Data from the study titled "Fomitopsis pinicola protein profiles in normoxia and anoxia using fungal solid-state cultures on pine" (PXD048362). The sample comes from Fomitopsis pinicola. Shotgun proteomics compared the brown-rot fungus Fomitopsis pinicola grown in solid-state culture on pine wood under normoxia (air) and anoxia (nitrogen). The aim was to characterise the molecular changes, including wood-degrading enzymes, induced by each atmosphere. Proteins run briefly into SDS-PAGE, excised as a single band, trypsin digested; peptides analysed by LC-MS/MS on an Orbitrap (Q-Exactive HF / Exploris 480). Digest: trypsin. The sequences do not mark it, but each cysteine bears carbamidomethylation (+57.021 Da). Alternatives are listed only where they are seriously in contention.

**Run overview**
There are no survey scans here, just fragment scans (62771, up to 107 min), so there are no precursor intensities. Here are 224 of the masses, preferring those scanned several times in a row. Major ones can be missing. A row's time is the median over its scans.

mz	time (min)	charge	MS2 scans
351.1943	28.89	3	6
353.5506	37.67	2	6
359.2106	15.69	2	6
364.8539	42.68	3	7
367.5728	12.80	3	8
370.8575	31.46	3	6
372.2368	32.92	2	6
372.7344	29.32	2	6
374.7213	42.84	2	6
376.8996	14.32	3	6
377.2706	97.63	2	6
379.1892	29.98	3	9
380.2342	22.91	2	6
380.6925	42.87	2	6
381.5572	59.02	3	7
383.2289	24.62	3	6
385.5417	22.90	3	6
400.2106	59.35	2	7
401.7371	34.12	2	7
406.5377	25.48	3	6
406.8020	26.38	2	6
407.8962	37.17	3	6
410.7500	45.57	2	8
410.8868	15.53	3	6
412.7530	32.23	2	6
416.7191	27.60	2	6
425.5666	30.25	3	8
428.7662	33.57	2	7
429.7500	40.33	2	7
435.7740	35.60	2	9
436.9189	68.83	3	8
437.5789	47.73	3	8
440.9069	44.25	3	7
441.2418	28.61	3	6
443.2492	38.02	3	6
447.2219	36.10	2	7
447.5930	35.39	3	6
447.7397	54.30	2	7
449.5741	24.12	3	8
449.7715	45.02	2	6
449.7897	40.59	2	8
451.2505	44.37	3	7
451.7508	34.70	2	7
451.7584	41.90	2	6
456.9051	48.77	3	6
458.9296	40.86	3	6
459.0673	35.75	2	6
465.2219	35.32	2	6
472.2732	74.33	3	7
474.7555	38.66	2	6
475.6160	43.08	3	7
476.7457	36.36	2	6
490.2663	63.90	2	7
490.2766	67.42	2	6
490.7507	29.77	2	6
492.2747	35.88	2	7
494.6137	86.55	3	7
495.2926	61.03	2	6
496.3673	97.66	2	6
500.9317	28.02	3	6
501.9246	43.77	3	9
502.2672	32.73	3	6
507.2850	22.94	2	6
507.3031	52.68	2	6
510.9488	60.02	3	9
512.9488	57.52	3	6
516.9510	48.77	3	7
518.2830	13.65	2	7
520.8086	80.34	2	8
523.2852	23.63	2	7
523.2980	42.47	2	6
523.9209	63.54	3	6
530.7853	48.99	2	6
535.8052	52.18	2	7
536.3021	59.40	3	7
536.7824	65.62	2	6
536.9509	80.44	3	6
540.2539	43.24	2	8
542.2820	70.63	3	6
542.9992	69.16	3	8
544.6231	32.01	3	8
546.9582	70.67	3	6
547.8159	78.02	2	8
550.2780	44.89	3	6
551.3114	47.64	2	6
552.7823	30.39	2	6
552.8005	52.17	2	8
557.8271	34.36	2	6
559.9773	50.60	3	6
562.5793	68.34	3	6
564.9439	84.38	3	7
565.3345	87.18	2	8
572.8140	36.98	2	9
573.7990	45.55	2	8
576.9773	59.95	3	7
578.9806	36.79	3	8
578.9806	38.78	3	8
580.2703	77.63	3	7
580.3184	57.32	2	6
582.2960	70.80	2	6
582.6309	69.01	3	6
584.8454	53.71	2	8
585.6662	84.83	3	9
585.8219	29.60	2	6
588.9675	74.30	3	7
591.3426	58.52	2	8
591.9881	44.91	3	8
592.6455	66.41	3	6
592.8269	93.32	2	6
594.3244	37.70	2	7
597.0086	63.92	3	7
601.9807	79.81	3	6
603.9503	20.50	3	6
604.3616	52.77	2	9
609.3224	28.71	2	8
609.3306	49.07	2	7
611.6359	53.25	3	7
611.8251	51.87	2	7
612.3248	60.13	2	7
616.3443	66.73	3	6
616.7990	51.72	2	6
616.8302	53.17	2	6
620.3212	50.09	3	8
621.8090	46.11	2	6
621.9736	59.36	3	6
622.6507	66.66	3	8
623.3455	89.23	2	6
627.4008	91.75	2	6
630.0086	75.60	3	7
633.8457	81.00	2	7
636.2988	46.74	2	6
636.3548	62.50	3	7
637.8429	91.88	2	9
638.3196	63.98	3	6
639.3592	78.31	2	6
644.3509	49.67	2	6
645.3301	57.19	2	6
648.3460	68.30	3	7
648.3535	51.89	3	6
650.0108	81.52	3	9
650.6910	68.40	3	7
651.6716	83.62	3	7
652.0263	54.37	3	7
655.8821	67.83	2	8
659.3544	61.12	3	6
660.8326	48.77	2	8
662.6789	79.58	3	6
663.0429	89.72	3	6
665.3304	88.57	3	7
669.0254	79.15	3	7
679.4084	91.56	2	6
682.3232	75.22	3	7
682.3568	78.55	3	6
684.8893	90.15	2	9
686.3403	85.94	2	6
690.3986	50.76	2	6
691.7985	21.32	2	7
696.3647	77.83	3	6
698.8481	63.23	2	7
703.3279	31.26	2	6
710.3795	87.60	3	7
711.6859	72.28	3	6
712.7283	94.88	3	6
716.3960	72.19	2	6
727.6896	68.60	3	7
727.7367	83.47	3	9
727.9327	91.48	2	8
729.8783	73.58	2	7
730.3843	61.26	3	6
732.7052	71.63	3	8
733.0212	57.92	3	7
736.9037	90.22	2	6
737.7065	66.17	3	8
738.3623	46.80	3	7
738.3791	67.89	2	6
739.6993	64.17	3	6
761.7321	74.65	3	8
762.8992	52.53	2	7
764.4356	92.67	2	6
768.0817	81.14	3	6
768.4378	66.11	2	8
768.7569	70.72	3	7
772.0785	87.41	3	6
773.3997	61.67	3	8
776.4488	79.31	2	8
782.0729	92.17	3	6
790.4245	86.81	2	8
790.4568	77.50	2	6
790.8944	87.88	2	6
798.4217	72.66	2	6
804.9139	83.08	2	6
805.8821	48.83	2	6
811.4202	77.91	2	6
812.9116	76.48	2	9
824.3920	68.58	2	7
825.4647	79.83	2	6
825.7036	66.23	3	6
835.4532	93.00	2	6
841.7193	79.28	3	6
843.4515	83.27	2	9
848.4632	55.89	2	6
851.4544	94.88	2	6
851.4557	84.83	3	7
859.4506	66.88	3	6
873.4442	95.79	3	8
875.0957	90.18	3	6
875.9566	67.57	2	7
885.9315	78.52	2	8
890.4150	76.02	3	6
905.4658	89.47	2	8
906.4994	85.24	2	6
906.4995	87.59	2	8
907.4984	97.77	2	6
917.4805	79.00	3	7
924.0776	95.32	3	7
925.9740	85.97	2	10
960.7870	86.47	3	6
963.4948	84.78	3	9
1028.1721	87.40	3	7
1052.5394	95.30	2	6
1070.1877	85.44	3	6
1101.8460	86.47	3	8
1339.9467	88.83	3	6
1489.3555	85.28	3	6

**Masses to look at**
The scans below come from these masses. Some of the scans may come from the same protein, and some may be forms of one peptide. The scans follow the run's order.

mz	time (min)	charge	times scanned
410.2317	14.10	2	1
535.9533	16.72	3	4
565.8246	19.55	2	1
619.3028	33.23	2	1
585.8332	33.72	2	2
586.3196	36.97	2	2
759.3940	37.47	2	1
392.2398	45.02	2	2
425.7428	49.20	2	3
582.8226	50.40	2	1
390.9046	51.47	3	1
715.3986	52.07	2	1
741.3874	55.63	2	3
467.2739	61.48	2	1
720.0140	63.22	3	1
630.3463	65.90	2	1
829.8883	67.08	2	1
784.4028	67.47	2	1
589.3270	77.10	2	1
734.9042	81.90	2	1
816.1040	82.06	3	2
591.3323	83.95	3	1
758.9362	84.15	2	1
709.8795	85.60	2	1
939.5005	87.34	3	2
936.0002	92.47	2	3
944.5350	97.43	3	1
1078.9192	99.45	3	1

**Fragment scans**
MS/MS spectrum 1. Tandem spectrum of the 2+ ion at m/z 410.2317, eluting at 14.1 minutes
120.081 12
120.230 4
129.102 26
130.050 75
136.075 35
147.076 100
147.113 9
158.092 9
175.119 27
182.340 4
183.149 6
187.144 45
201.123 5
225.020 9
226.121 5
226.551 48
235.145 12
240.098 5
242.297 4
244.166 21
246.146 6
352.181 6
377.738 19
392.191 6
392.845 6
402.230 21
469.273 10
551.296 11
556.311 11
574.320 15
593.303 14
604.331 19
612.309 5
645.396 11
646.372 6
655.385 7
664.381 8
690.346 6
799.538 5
Annotation: nothing assigned
Potential peptides: unknown

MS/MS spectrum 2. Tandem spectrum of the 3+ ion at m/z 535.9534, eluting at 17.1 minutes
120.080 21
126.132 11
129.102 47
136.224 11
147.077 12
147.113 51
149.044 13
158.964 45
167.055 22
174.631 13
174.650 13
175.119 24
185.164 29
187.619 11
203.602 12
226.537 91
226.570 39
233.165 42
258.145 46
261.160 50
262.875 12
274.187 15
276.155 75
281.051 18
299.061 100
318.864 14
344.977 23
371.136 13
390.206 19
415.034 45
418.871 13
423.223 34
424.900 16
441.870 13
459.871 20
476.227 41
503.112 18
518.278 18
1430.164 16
Annotation: nothing assigned
Potential peptides: unassigned

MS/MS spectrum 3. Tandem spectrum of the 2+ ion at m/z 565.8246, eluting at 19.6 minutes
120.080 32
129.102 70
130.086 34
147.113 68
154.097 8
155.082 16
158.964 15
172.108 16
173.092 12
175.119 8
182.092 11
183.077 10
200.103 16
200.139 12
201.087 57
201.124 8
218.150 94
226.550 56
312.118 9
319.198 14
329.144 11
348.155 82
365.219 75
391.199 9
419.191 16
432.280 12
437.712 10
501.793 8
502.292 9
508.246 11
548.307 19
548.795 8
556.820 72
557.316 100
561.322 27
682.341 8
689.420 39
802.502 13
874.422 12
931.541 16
Annotation: y1 +K 147.113; y2 +A 218.150; y3 +T 319.198; y4 +L 432.280; y5 +E 561.322; y6 +K 689.420; y7 +I 802.502; y8 +E 931.541; y9²⁺ +A 501.793; b2 +QA 200.103; b3 +E 329.144; y1-H2O 129.102; y1-NH3 130.086; y2-H2O 200.139; y2-NH3 201.124; b2-H2O 182.092; b2-NH3 183.077; b3-NH3 312.118; b6-NH3 682.341; a2 172.108; precursor-H2O²⁺ 556.820; precursor-NH3²⁺ 557.316; int(TA-H2O) 155.082; int(TA) 173.092; int(AE) 201.087; y9²⁺ M+1 502.292
Potential peptides: {"QAEIKELTAK": "99%"}

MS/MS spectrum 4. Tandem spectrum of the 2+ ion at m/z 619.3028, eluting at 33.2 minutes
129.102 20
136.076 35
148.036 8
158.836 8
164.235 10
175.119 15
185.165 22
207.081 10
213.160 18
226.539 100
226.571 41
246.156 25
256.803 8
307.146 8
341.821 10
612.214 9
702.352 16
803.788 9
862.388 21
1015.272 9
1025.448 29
Annotation: y1 +R 175.119; y2 +A 246.156; y7 702.352; y8 +C 862.388; y9 +Y 1025.448; b2 +VL 213.160; a2 185.165; immonium Y 136.076
Potential peptides: {"VLYCANVGDAR": "99%"}

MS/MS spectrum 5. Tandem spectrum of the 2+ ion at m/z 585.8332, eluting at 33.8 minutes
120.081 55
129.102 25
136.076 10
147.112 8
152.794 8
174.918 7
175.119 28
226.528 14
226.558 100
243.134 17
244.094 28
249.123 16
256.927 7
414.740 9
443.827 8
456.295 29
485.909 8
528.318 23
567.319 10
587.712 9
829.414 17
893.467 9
Annotation: nothing assigned
Potential peptides: no reliable match

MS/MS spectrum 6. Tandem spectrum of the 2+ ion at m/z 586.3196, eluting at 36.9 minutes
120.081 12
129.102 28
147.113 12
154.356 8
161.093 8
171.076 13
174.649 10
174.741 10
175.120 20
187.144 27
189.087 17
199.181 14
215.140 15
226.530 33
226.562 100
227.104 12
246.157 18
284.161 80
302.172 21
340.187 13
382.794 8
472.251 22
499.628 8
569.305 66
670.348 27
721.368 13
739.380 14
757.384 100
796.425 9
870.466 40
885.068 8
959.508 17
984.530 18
Annotation: y1 +R 175.120; y2 +A 246.157; y4 +PE 472.251; y5 +P 569.305; y6 +T 670.348; y7 +S 757.384; y8 +L 870.466; b2 +ST 189.087; b3 +L 302.172; y7-H2O 739.380; b2-H2O 171.076; b3-H2O 284.161; a2 161.093; int(TL-CO) 187.144; int(TL) 215.140; int(PE) 227.104
Potential peptides: {"STLLSTPPEAR": "99%"}

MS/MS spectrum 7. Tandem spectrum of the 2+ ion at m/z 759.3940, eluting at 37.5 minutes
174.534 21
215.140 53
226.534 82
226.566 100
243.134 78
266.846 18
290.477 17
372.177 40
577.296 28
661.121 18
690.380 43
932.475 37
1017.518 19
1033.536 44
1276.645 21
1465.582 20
Annotation: y5 577.296; y6 +L 690.380; y8 +NQ 932.475; y9 +T 1033.536; b2 +IE 243.134; b3 +E 372.177; a2 215.140
Potential peptides: {"IEELTNQLNQTSK": "99%"}

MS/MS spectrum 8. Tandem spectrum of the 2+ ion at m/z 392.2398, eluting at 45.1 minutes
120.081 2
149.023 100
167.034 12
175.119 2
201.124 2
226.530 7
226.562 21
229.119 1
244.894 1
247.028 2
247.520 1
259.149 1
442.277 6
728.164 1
Annotation: y1 +R 175.119; y4 +PGL 442.277; b2 +EV 229.119; a2 201.124
Potential peptides: {"EVIPGLR": "55%"}

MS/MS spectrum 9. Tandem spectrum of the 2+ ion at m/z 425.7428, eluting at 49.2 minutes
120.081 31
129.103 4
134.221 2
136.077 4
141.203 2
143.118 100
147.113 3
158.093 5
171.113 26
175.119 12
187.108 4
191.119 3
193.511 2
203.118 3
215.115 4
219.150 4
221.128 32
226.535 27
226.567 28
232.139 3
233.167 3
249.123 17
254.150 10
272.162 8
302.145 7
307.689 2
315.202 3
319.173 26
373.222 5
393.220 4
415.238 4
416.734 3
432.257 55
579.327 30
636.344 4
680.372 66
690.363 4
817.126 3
Annotation: y1 +R 175.119; y2 +G 232.139; y3 +S 319.173; y4 +L 432.257; y5 +F 579.327; y6 +T 680.372; b2 +GI 171.113; b3 +T 272.162; y1-NH3 158.093; y2-NH3 215.115; y3-NH3 302.145; b3-H2O 254.150; a2 143.118; precursor-H2O²⁺ 416.734; int(TF-CO) 221.128; int(TF) 249.123; immonium F 120.081
Potential peptides: {"GITFLSGR": "99%"}

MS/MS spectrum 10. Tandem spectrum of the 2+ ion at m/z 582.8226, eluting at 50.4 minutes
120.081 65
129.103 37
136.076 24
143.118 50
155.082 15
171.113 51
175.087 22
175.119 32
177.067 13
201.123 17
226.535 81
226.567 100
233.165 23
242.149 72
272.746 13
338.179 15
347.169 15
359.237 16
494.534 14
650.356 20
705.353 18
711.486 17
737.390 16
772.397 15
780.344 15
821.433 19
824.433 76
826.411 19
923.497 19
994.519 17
Annotation: y1 +R 175.119; y5 650.356; y6 +S 737.390; y7 +S 824.433; y8 +V 923.497; y9 +A 994.519; b2 +GL 171.113; b3 +A 242.149; a2 143.118; immonium F 120.081
Potential peptides: {"GLAVSSSQFIR": "99%"}

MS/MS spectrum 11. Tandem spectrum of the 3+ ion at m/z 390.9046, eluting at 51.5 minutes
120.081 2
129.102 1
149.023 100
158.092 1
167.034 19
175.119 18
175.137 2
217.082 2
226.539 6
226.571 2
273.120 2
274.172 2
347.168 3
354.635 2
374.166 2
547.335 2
Annotation: y1 +R 175.119; y4 +PFK 547.335; y4²⁺ 274.172; y1-NH3 158.092; immonium F 120.081
Potential peptides: {"PNLLSVPFKR": "35%"}

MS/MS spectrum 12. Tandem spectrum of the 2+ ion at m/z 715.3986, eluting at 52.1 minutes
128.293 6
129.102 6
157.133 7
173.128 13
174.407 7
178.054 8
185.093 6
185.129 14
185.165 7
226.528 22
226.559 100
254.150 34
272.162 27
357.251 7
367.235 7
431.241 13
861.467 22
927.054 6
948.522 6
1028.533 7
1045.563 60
Annotation: y8 861.467; y8²⁺ 431.241; y10 +PS 1045.563; b2 +LA 185.129; b3 +S 272.162; y1-H2O 129.102; y10-NH3 1028.533; b3-H2O 254.150; b4-H2O 367.235; a2 157.133; int(PS) 185.093
Potential peptides: {"LASIPSPLTNTSTK": "90%"}

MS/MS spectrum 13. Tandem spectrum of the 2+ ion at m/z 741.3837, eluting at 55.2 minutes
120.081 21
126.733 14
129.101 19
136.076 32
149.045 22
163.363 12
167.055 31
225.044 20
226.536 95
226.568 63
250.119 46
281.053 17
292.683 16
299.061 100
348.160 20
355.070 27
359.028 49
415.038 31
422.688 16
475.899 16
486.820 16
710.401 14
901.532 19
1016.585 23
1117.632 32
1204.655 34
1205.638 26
Annotation: y8 901.532; y9 +D 1016.585; y10 +T 1117.632; y11 +S 1204.655; a2 250.119; immonium Y 136.076
Potential peptides: {"NYSTDNVTVLVTR": "90%"}

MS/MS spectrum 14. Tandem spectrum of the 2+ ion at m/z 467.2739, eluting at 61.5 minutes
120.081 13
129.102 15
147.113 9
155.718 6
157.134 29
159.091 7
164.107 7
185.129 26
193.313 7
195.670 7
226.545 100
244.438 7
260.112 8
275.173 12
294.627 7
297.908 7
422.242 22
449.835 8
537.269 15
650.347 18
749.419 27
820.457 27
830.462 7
Annotation: y1 +K 147.113; y3 +GA 275.173; y4 +F 422.242; y5 +D 537.269; y6 +L 650.347; y7 +V 749.419; y8 +A 820.457; b2 +IA 185.129; y1-H2O 129.102; a2 157.134; immonium F 120.081
Potential peptides: {"IAVLDFGAK": "99%"}

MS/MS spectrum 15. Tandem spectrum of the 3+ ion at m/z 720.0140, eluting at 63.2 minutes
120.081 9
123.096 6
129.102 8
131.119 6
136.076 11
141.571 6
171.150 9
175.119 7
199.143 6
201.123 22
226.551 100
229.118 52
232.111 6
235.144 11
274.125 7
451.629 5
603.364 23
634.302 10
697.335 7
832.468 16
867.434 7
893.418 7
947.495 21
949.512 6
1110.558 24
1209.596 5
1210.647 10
Annotation: nothing assigned
Potential peptides: no reliable match

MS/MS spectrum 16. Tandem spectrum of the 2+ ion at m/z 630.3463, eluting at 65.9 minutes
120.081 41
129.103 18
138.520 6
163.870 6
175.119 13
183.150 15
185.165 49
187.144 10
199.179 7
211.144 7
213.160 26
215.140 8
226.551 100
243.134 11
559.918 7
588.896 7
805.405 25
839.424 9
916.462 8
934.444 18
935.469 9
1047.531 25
Annotation: y1 +R 175.119; y7 805.405; y8 +E 934.444; y9 +L 1047.531; b2 +VL 213.160; a2 185.165
Potential peptides: {"VLLESLDDVTR": "90%"}

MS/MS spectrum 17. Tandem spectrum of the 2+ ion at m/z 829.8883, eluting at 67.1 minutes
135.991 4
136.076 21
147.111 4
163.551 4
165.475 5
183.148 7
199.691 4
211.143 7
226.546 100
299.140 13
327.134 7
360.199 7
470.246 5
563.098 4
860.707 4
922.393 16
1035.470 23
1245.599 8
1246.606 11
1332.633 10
Annotation: y4 360.199; y8 922.393; y9 +L 1035.470; y11 +PI 1245.599; y12 +S 1332.633; b2 +YY 327.134; a2 299.140; immonium Y 136.076; y11 M+1 1246.606
Potential peptides: {"YYSPILCECIGAGR": "85%"}

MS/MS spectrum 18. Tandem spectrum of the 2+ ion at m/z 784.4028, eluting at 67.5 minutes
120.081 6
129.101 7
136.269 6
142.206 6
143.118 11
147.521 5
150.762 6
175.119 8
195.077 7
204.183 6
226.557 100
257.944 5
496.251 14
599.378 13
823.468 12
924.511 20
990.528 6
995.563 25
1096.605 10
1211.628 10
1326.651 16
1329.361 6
Annotation: y1 +R 175.119; y4 +YTG 496.251; y7 +TLI 823.468; y8 +T 924.511; y9 +A 995.563; y10 +T 1096.605; y11 +D 1211.628; y12 +D 1326.651
Potential peptides: {"AGIDDTATTLIYTGR": "99%"}

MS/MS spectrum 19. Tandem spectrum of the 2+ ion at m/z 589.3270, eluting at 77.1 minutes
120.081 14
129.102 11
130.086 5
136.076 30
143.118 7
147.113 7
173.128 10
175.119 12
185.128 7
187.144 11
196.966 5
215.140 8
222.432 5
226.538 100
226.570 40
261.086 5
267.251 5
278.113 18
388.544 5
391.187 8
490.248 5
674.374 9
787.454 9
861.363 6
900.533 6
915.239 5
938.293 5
Annotation: y1 +K 147.113; y3 +DE 391.187; y4 +V 490.248; y6 +AI 674.374; y7 +L 787.454; y8 +L 900.533; b2 +YN 278.113; y1-H2O 129.102; y1-NH3 130.086; b2-NH3 261.086; immonium Y 136.076
Potential peptides: {"YNLLAIVDEK": "99%"}

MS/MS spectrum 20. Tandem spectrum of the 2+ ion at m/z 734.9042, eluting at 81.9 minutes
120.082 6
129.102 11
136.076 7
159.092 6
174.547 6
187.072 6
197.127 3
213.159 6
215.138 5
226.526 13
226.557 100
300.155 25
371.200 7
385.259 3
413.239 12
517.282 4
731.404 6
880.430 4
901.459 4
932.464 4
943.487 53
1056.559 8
Annotation: y7 731.404; y9 +PD 943.487; y10 +I 1056.559; b2 +GE 187.072; b3 +L 300.155; b4 +L 413.239
Potential peptides: {"GELLIPDLGADVTR": "90%"}

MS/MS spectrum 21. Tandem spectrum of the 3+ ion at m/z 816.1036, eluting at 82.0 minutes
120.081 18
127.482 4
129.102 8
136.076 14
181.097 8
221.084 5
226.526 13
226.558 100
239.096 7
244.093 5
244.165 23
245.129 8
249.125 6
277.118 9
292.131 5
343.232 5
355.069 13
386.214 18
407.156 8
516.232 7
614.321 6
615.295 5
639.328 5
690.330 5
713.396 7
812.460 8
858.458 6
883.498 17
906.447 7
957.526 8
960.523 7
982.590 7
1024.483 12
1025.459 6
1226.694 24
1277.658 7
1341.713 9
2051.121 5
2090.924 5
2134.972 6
Annotation: y2 +PK 244.165; y3 +V 343.232; y8 858.458; y9 +V 957.526; y12 +GLV 1226.694; b2 +FE 277.118; b9 1024.483; y1-H2O 129.102; a2 249.125; immonium F 120.081
Potential peptides: {"FEQGSPHLQPVGLVVDVSDVVPK": "90%"}
Likely co-fragmented peptide: YQDPFVAVVIDPNR, 2+, precursor 816.92. Ions: b2 292.131; y3 386.214; b3 407.156; y5 614.321; y6 713.396; y7 812.460; y8 883.498; y12 1341.713

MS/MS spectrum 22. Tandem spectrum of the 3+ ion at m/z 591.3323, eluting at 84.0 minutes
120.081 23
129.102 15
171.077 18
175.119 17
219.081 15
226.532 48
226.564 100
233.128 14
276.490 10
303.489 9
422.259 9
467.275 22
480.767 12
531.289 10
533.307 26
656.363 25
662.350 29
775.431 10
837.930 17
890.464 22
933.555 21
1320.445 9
Annotation: y1 +R 175.119; y5 533.307; y6 +E 662.350; y7 +L 775.431; y8 +D 890.464; y13³⁺ 467.275; b6 656.363
Potential peptides: {"DKEALVLLDLESGTLR": "90%"}

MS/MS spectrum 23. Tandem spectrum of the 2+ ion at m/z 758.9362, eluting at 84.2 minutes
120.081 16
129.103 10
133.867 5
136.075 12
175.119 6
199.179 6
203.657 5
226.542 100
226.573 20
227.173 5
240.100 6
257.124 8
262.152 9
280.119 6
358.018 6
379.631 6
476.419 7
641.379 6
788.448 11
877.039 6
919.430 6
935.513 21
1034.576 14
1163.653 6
Annotation: y1 +R 175.119; y6 641.379; y7 +F 788.448; y8 +F 935.513; y9 +V 1034.576; b2 +LL 227.173; a2 199.179; immonium F 120.081
Potential peptides: {"LLQQVFFGPLQAR": "99%"}

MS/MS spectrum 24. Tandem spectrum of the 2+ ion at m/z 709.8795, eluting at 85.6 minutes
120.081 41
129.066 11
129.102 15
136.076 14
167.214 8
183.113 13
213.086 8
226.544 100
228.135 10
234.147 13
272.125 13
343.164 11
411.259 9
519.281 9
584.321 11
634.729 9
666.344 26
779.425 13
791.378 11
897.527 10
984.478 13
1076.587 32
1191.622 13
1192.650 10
Annotation: y2 +SK 234.147; y5 +GLD 519.281; y6 +F 666.344; y7 +I 779.425; y10 +PSL 1076.587; y11 +D 1191.622; b2 +AG 129.066; b3 +V 228.135; b4 +D 343.164; y1-H2O 129.102; int(DP) 213.086; int(GVD) 272.125; int(PSLI) 411.259; immonium F 120.081
Potential peptides: {"AGVDPSLIFGLDSK": "99%"}

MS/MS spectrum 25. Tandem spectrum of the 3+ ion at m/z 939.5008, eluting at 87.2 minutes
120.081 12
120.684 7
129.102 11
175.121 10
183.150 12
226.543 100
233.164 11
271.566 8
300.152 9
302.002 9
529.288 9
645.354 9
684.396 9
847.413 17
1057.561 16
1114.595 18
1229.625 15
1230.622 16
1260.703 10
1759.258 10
Annotation: y1 +R 175.121; y7 847.413; y9 +PI 1057.561; y9²⁺ 529.288; y10 +G 1114.595; y11 +D 1229.625; b3 +LAD 300.152; b6 +FVV 645.354; immonium F 120.081; y11 M+1 1230.622
Potential peptides: {"LADFVVYKPNVDLLDGPISNTQEIR": "90%"}

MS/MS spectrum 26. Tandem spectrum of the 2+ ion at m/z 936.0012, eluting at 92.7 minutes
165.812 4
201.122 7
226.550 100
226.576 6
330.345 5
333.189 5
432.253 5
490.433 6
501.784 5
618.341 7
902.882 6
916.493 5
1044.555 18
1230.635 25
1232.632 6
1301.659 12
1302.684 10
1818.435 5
Annotation: y3 +GTR 333.189; y4 +V 432.253; y5 +W 618.341; y8 +QAV 916.493; y10 +GA 1044.555; y11 +W 1230.635; y12 +A 1301.659; b2 +SL 201.122
Potential peptides: {"SLAANLAWGAQAVWVGTR": "90%"}

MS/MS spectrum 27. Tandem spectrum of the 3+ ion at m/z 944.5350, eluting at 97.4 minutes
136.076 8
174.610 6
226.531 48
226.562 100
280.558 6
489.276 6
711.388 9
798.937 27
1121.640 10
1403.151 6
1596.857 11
Annotation: y4 489.276; y16 1596.857; y16²⁺ 798.937; b6 711.388; b10 1121.640
Potential peptides: {"AHLIEFPSLLLPPGATTGSIVNISVQR as its M+1 isotope": "60%"}

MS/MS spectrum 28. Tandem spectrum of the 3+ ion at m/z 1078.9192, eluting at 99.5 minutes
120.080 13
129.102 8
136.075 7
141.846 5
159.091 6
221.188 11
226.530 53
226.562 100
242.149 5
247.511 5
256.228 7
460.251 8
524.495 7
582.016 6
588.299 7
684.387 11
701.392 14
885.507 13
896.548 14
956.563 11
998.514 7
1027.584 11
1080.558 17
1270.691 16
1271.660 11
Annotation: y5 460.251; y6 +Q 588.299; y7 +I 701.392; y9 +AI 885.507; y10 +A 956.563; y11 +A 1027.584; y13 +NE 1270.691; b7 684.387; b9 +VL 896.548; y1-H2O 129.102; int(AGL) 242.149
Potential peptides: {"VAGLITEVLPAQTIVDNMVNEAAAIIQGNAAK": "90%"}

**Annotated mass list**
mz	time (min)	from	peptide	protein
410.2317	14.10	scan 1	not assigned	-
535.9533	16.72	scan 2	not assigned	-
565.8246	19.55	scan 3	QAEIKELTAK	Uncharacterized protein (S8EDH0)
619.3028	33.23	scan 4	VLYCANVGDAR	PPM-type phosphatase domain-containing protein (S8G3P4)
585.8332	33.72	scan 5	not assigned	-
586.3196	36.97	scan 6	STLLSTPPEAR	Isomerase YbhE (S8EC37)
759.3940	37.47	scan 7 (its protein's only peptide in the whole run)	IEELTNQLNQTSK	Uncharacterized protein (S8E163) (rests on one peptide)
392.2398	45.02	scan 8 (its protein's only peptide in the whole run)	EVIPGLR (uncertain)	Uncharacterized protein (A0A165TC02), if the peptide is right (rests on one peptide)
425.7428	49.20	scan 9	GITFLSGR	Uncharacterized protein (S8EDH0)
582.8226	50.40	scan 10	GLAVSSSQFIR	ubiquitinyl hydrolase 1 (S8EGF1)
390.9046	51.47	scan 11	PNLLSVPFKR (only a guess)	BRO1 domain-containing protein (S8DLW5), if the peptide is right
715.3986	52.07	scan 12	LASIPSPLTNTSTK	Fibronectin type-III domain-containing protein (S8F5A7)
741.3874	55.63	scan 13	NYSTDNVTVLVTR	PPM-type phosphatase domain-containing protein (S8G3P4)
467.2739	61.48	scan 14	IAVLDFGAK	Carbamoyl phosphate synthase arginine-specific small chain (A0A165NNB7)
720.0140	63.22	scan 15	not assigned	-
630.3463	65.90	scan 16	VLLESLDDVTR	BRO1 domain-containing protein (S8DLW5)
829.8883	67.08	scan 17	YYSPILCECIGAGR	Amidohydrolase-related domain-containing protein (S8FYT3)
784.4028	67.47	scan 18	AGIDDTATTLIYTGR	Uncharacterized protein (S8EDH0)
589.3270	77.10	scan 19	YNLLAIVDEK	ubiquitinyl hydrolase 1 (S8EGF1)
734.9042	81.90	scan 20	GELLIPDLGADVTR	Isomerase YbhE (S8EC37)
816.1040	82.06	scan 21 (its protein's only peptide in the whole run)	FEQGSPHLQPVGLVVDVSDVVPK	Uncharacterized protein (S8FED1) (rests on one peptide)
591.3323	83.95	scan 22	DKEALVLLDLESGTLR	Amidohydrolase-related domain-containing protein (S8FYT3)
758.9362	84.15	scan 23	LLQQVFFGPLQAR	RING-type E3 ubiquitin transferase (S8FN63)
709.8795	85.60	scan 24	AGVDPSLIFGLDSK	CobW/HypB/UreG nucleotide-binding domain-containing protein (S8FFR9)
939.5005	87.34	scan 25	LADFVVYKPNVDLLDGPISNTQEIR	Amidohydrolase-related domain-containing protein (S8FYT3)
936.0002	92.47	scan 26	SLAANLAWGAQAVWVGTR	Uncharacterized protein (S8EDH0)
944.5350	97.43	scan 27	AHLIEFPSLLLPPGATTGSIVNISVQR as its M+1 isotope (uncertain)	Fibronectin type-III domain-containing protein (S8F5A7), if the peptide is right
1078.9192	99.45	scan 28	VAGLITEVLPAQTIVDNMVNEAAAIIQGNAAK	Uncharacterized protein (S8EDH0)

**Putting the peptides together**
- Scans 3, 9, 18, 26 and 28: 5 peptides of Uncharacterized protein (FOMPIDRAFT_1047406, S8EDH0, Fomitopsis schrenkii). These scans cover residues 207-224, 244-258, 276-285 and 304-343 of its 350 residues.
- Scans 4 and 13: 2 peptides of PPM-type phosphatase domain-containing protein (FOMPIDRAFT_1034576, S8G3P4, Fomitopsis schrenkii). These scans cover residues 219-229 and 345-357 of its 371 residues.
- Scans 6 and 20: 2 peptides of Isomerase YbhE (FOMPIDRAFT_1118290, S8EC37, Fomitopsis schrenkii). These scans cover residues 153-166 and 229-239 of its 353 residues.
- Scans 10 and 19: 2 peptides of ubiquitinyl hydrolase 1 (FOMPIDRAFT_150110, S8EGF1, Fomitopsis schrenkii). These scans cover residues 128-138 and 264-273 of its 450 residues.
- Scans 17, 22 and 25: 3 peptides of Amidohydrolase-related domain-containing protein (FOMPIDRAFT_124868, S8FYT3, Fomitopsis schrenkii). These scans cover residues 343-358, 545-558 and 1171-1195 of its 1227 residues.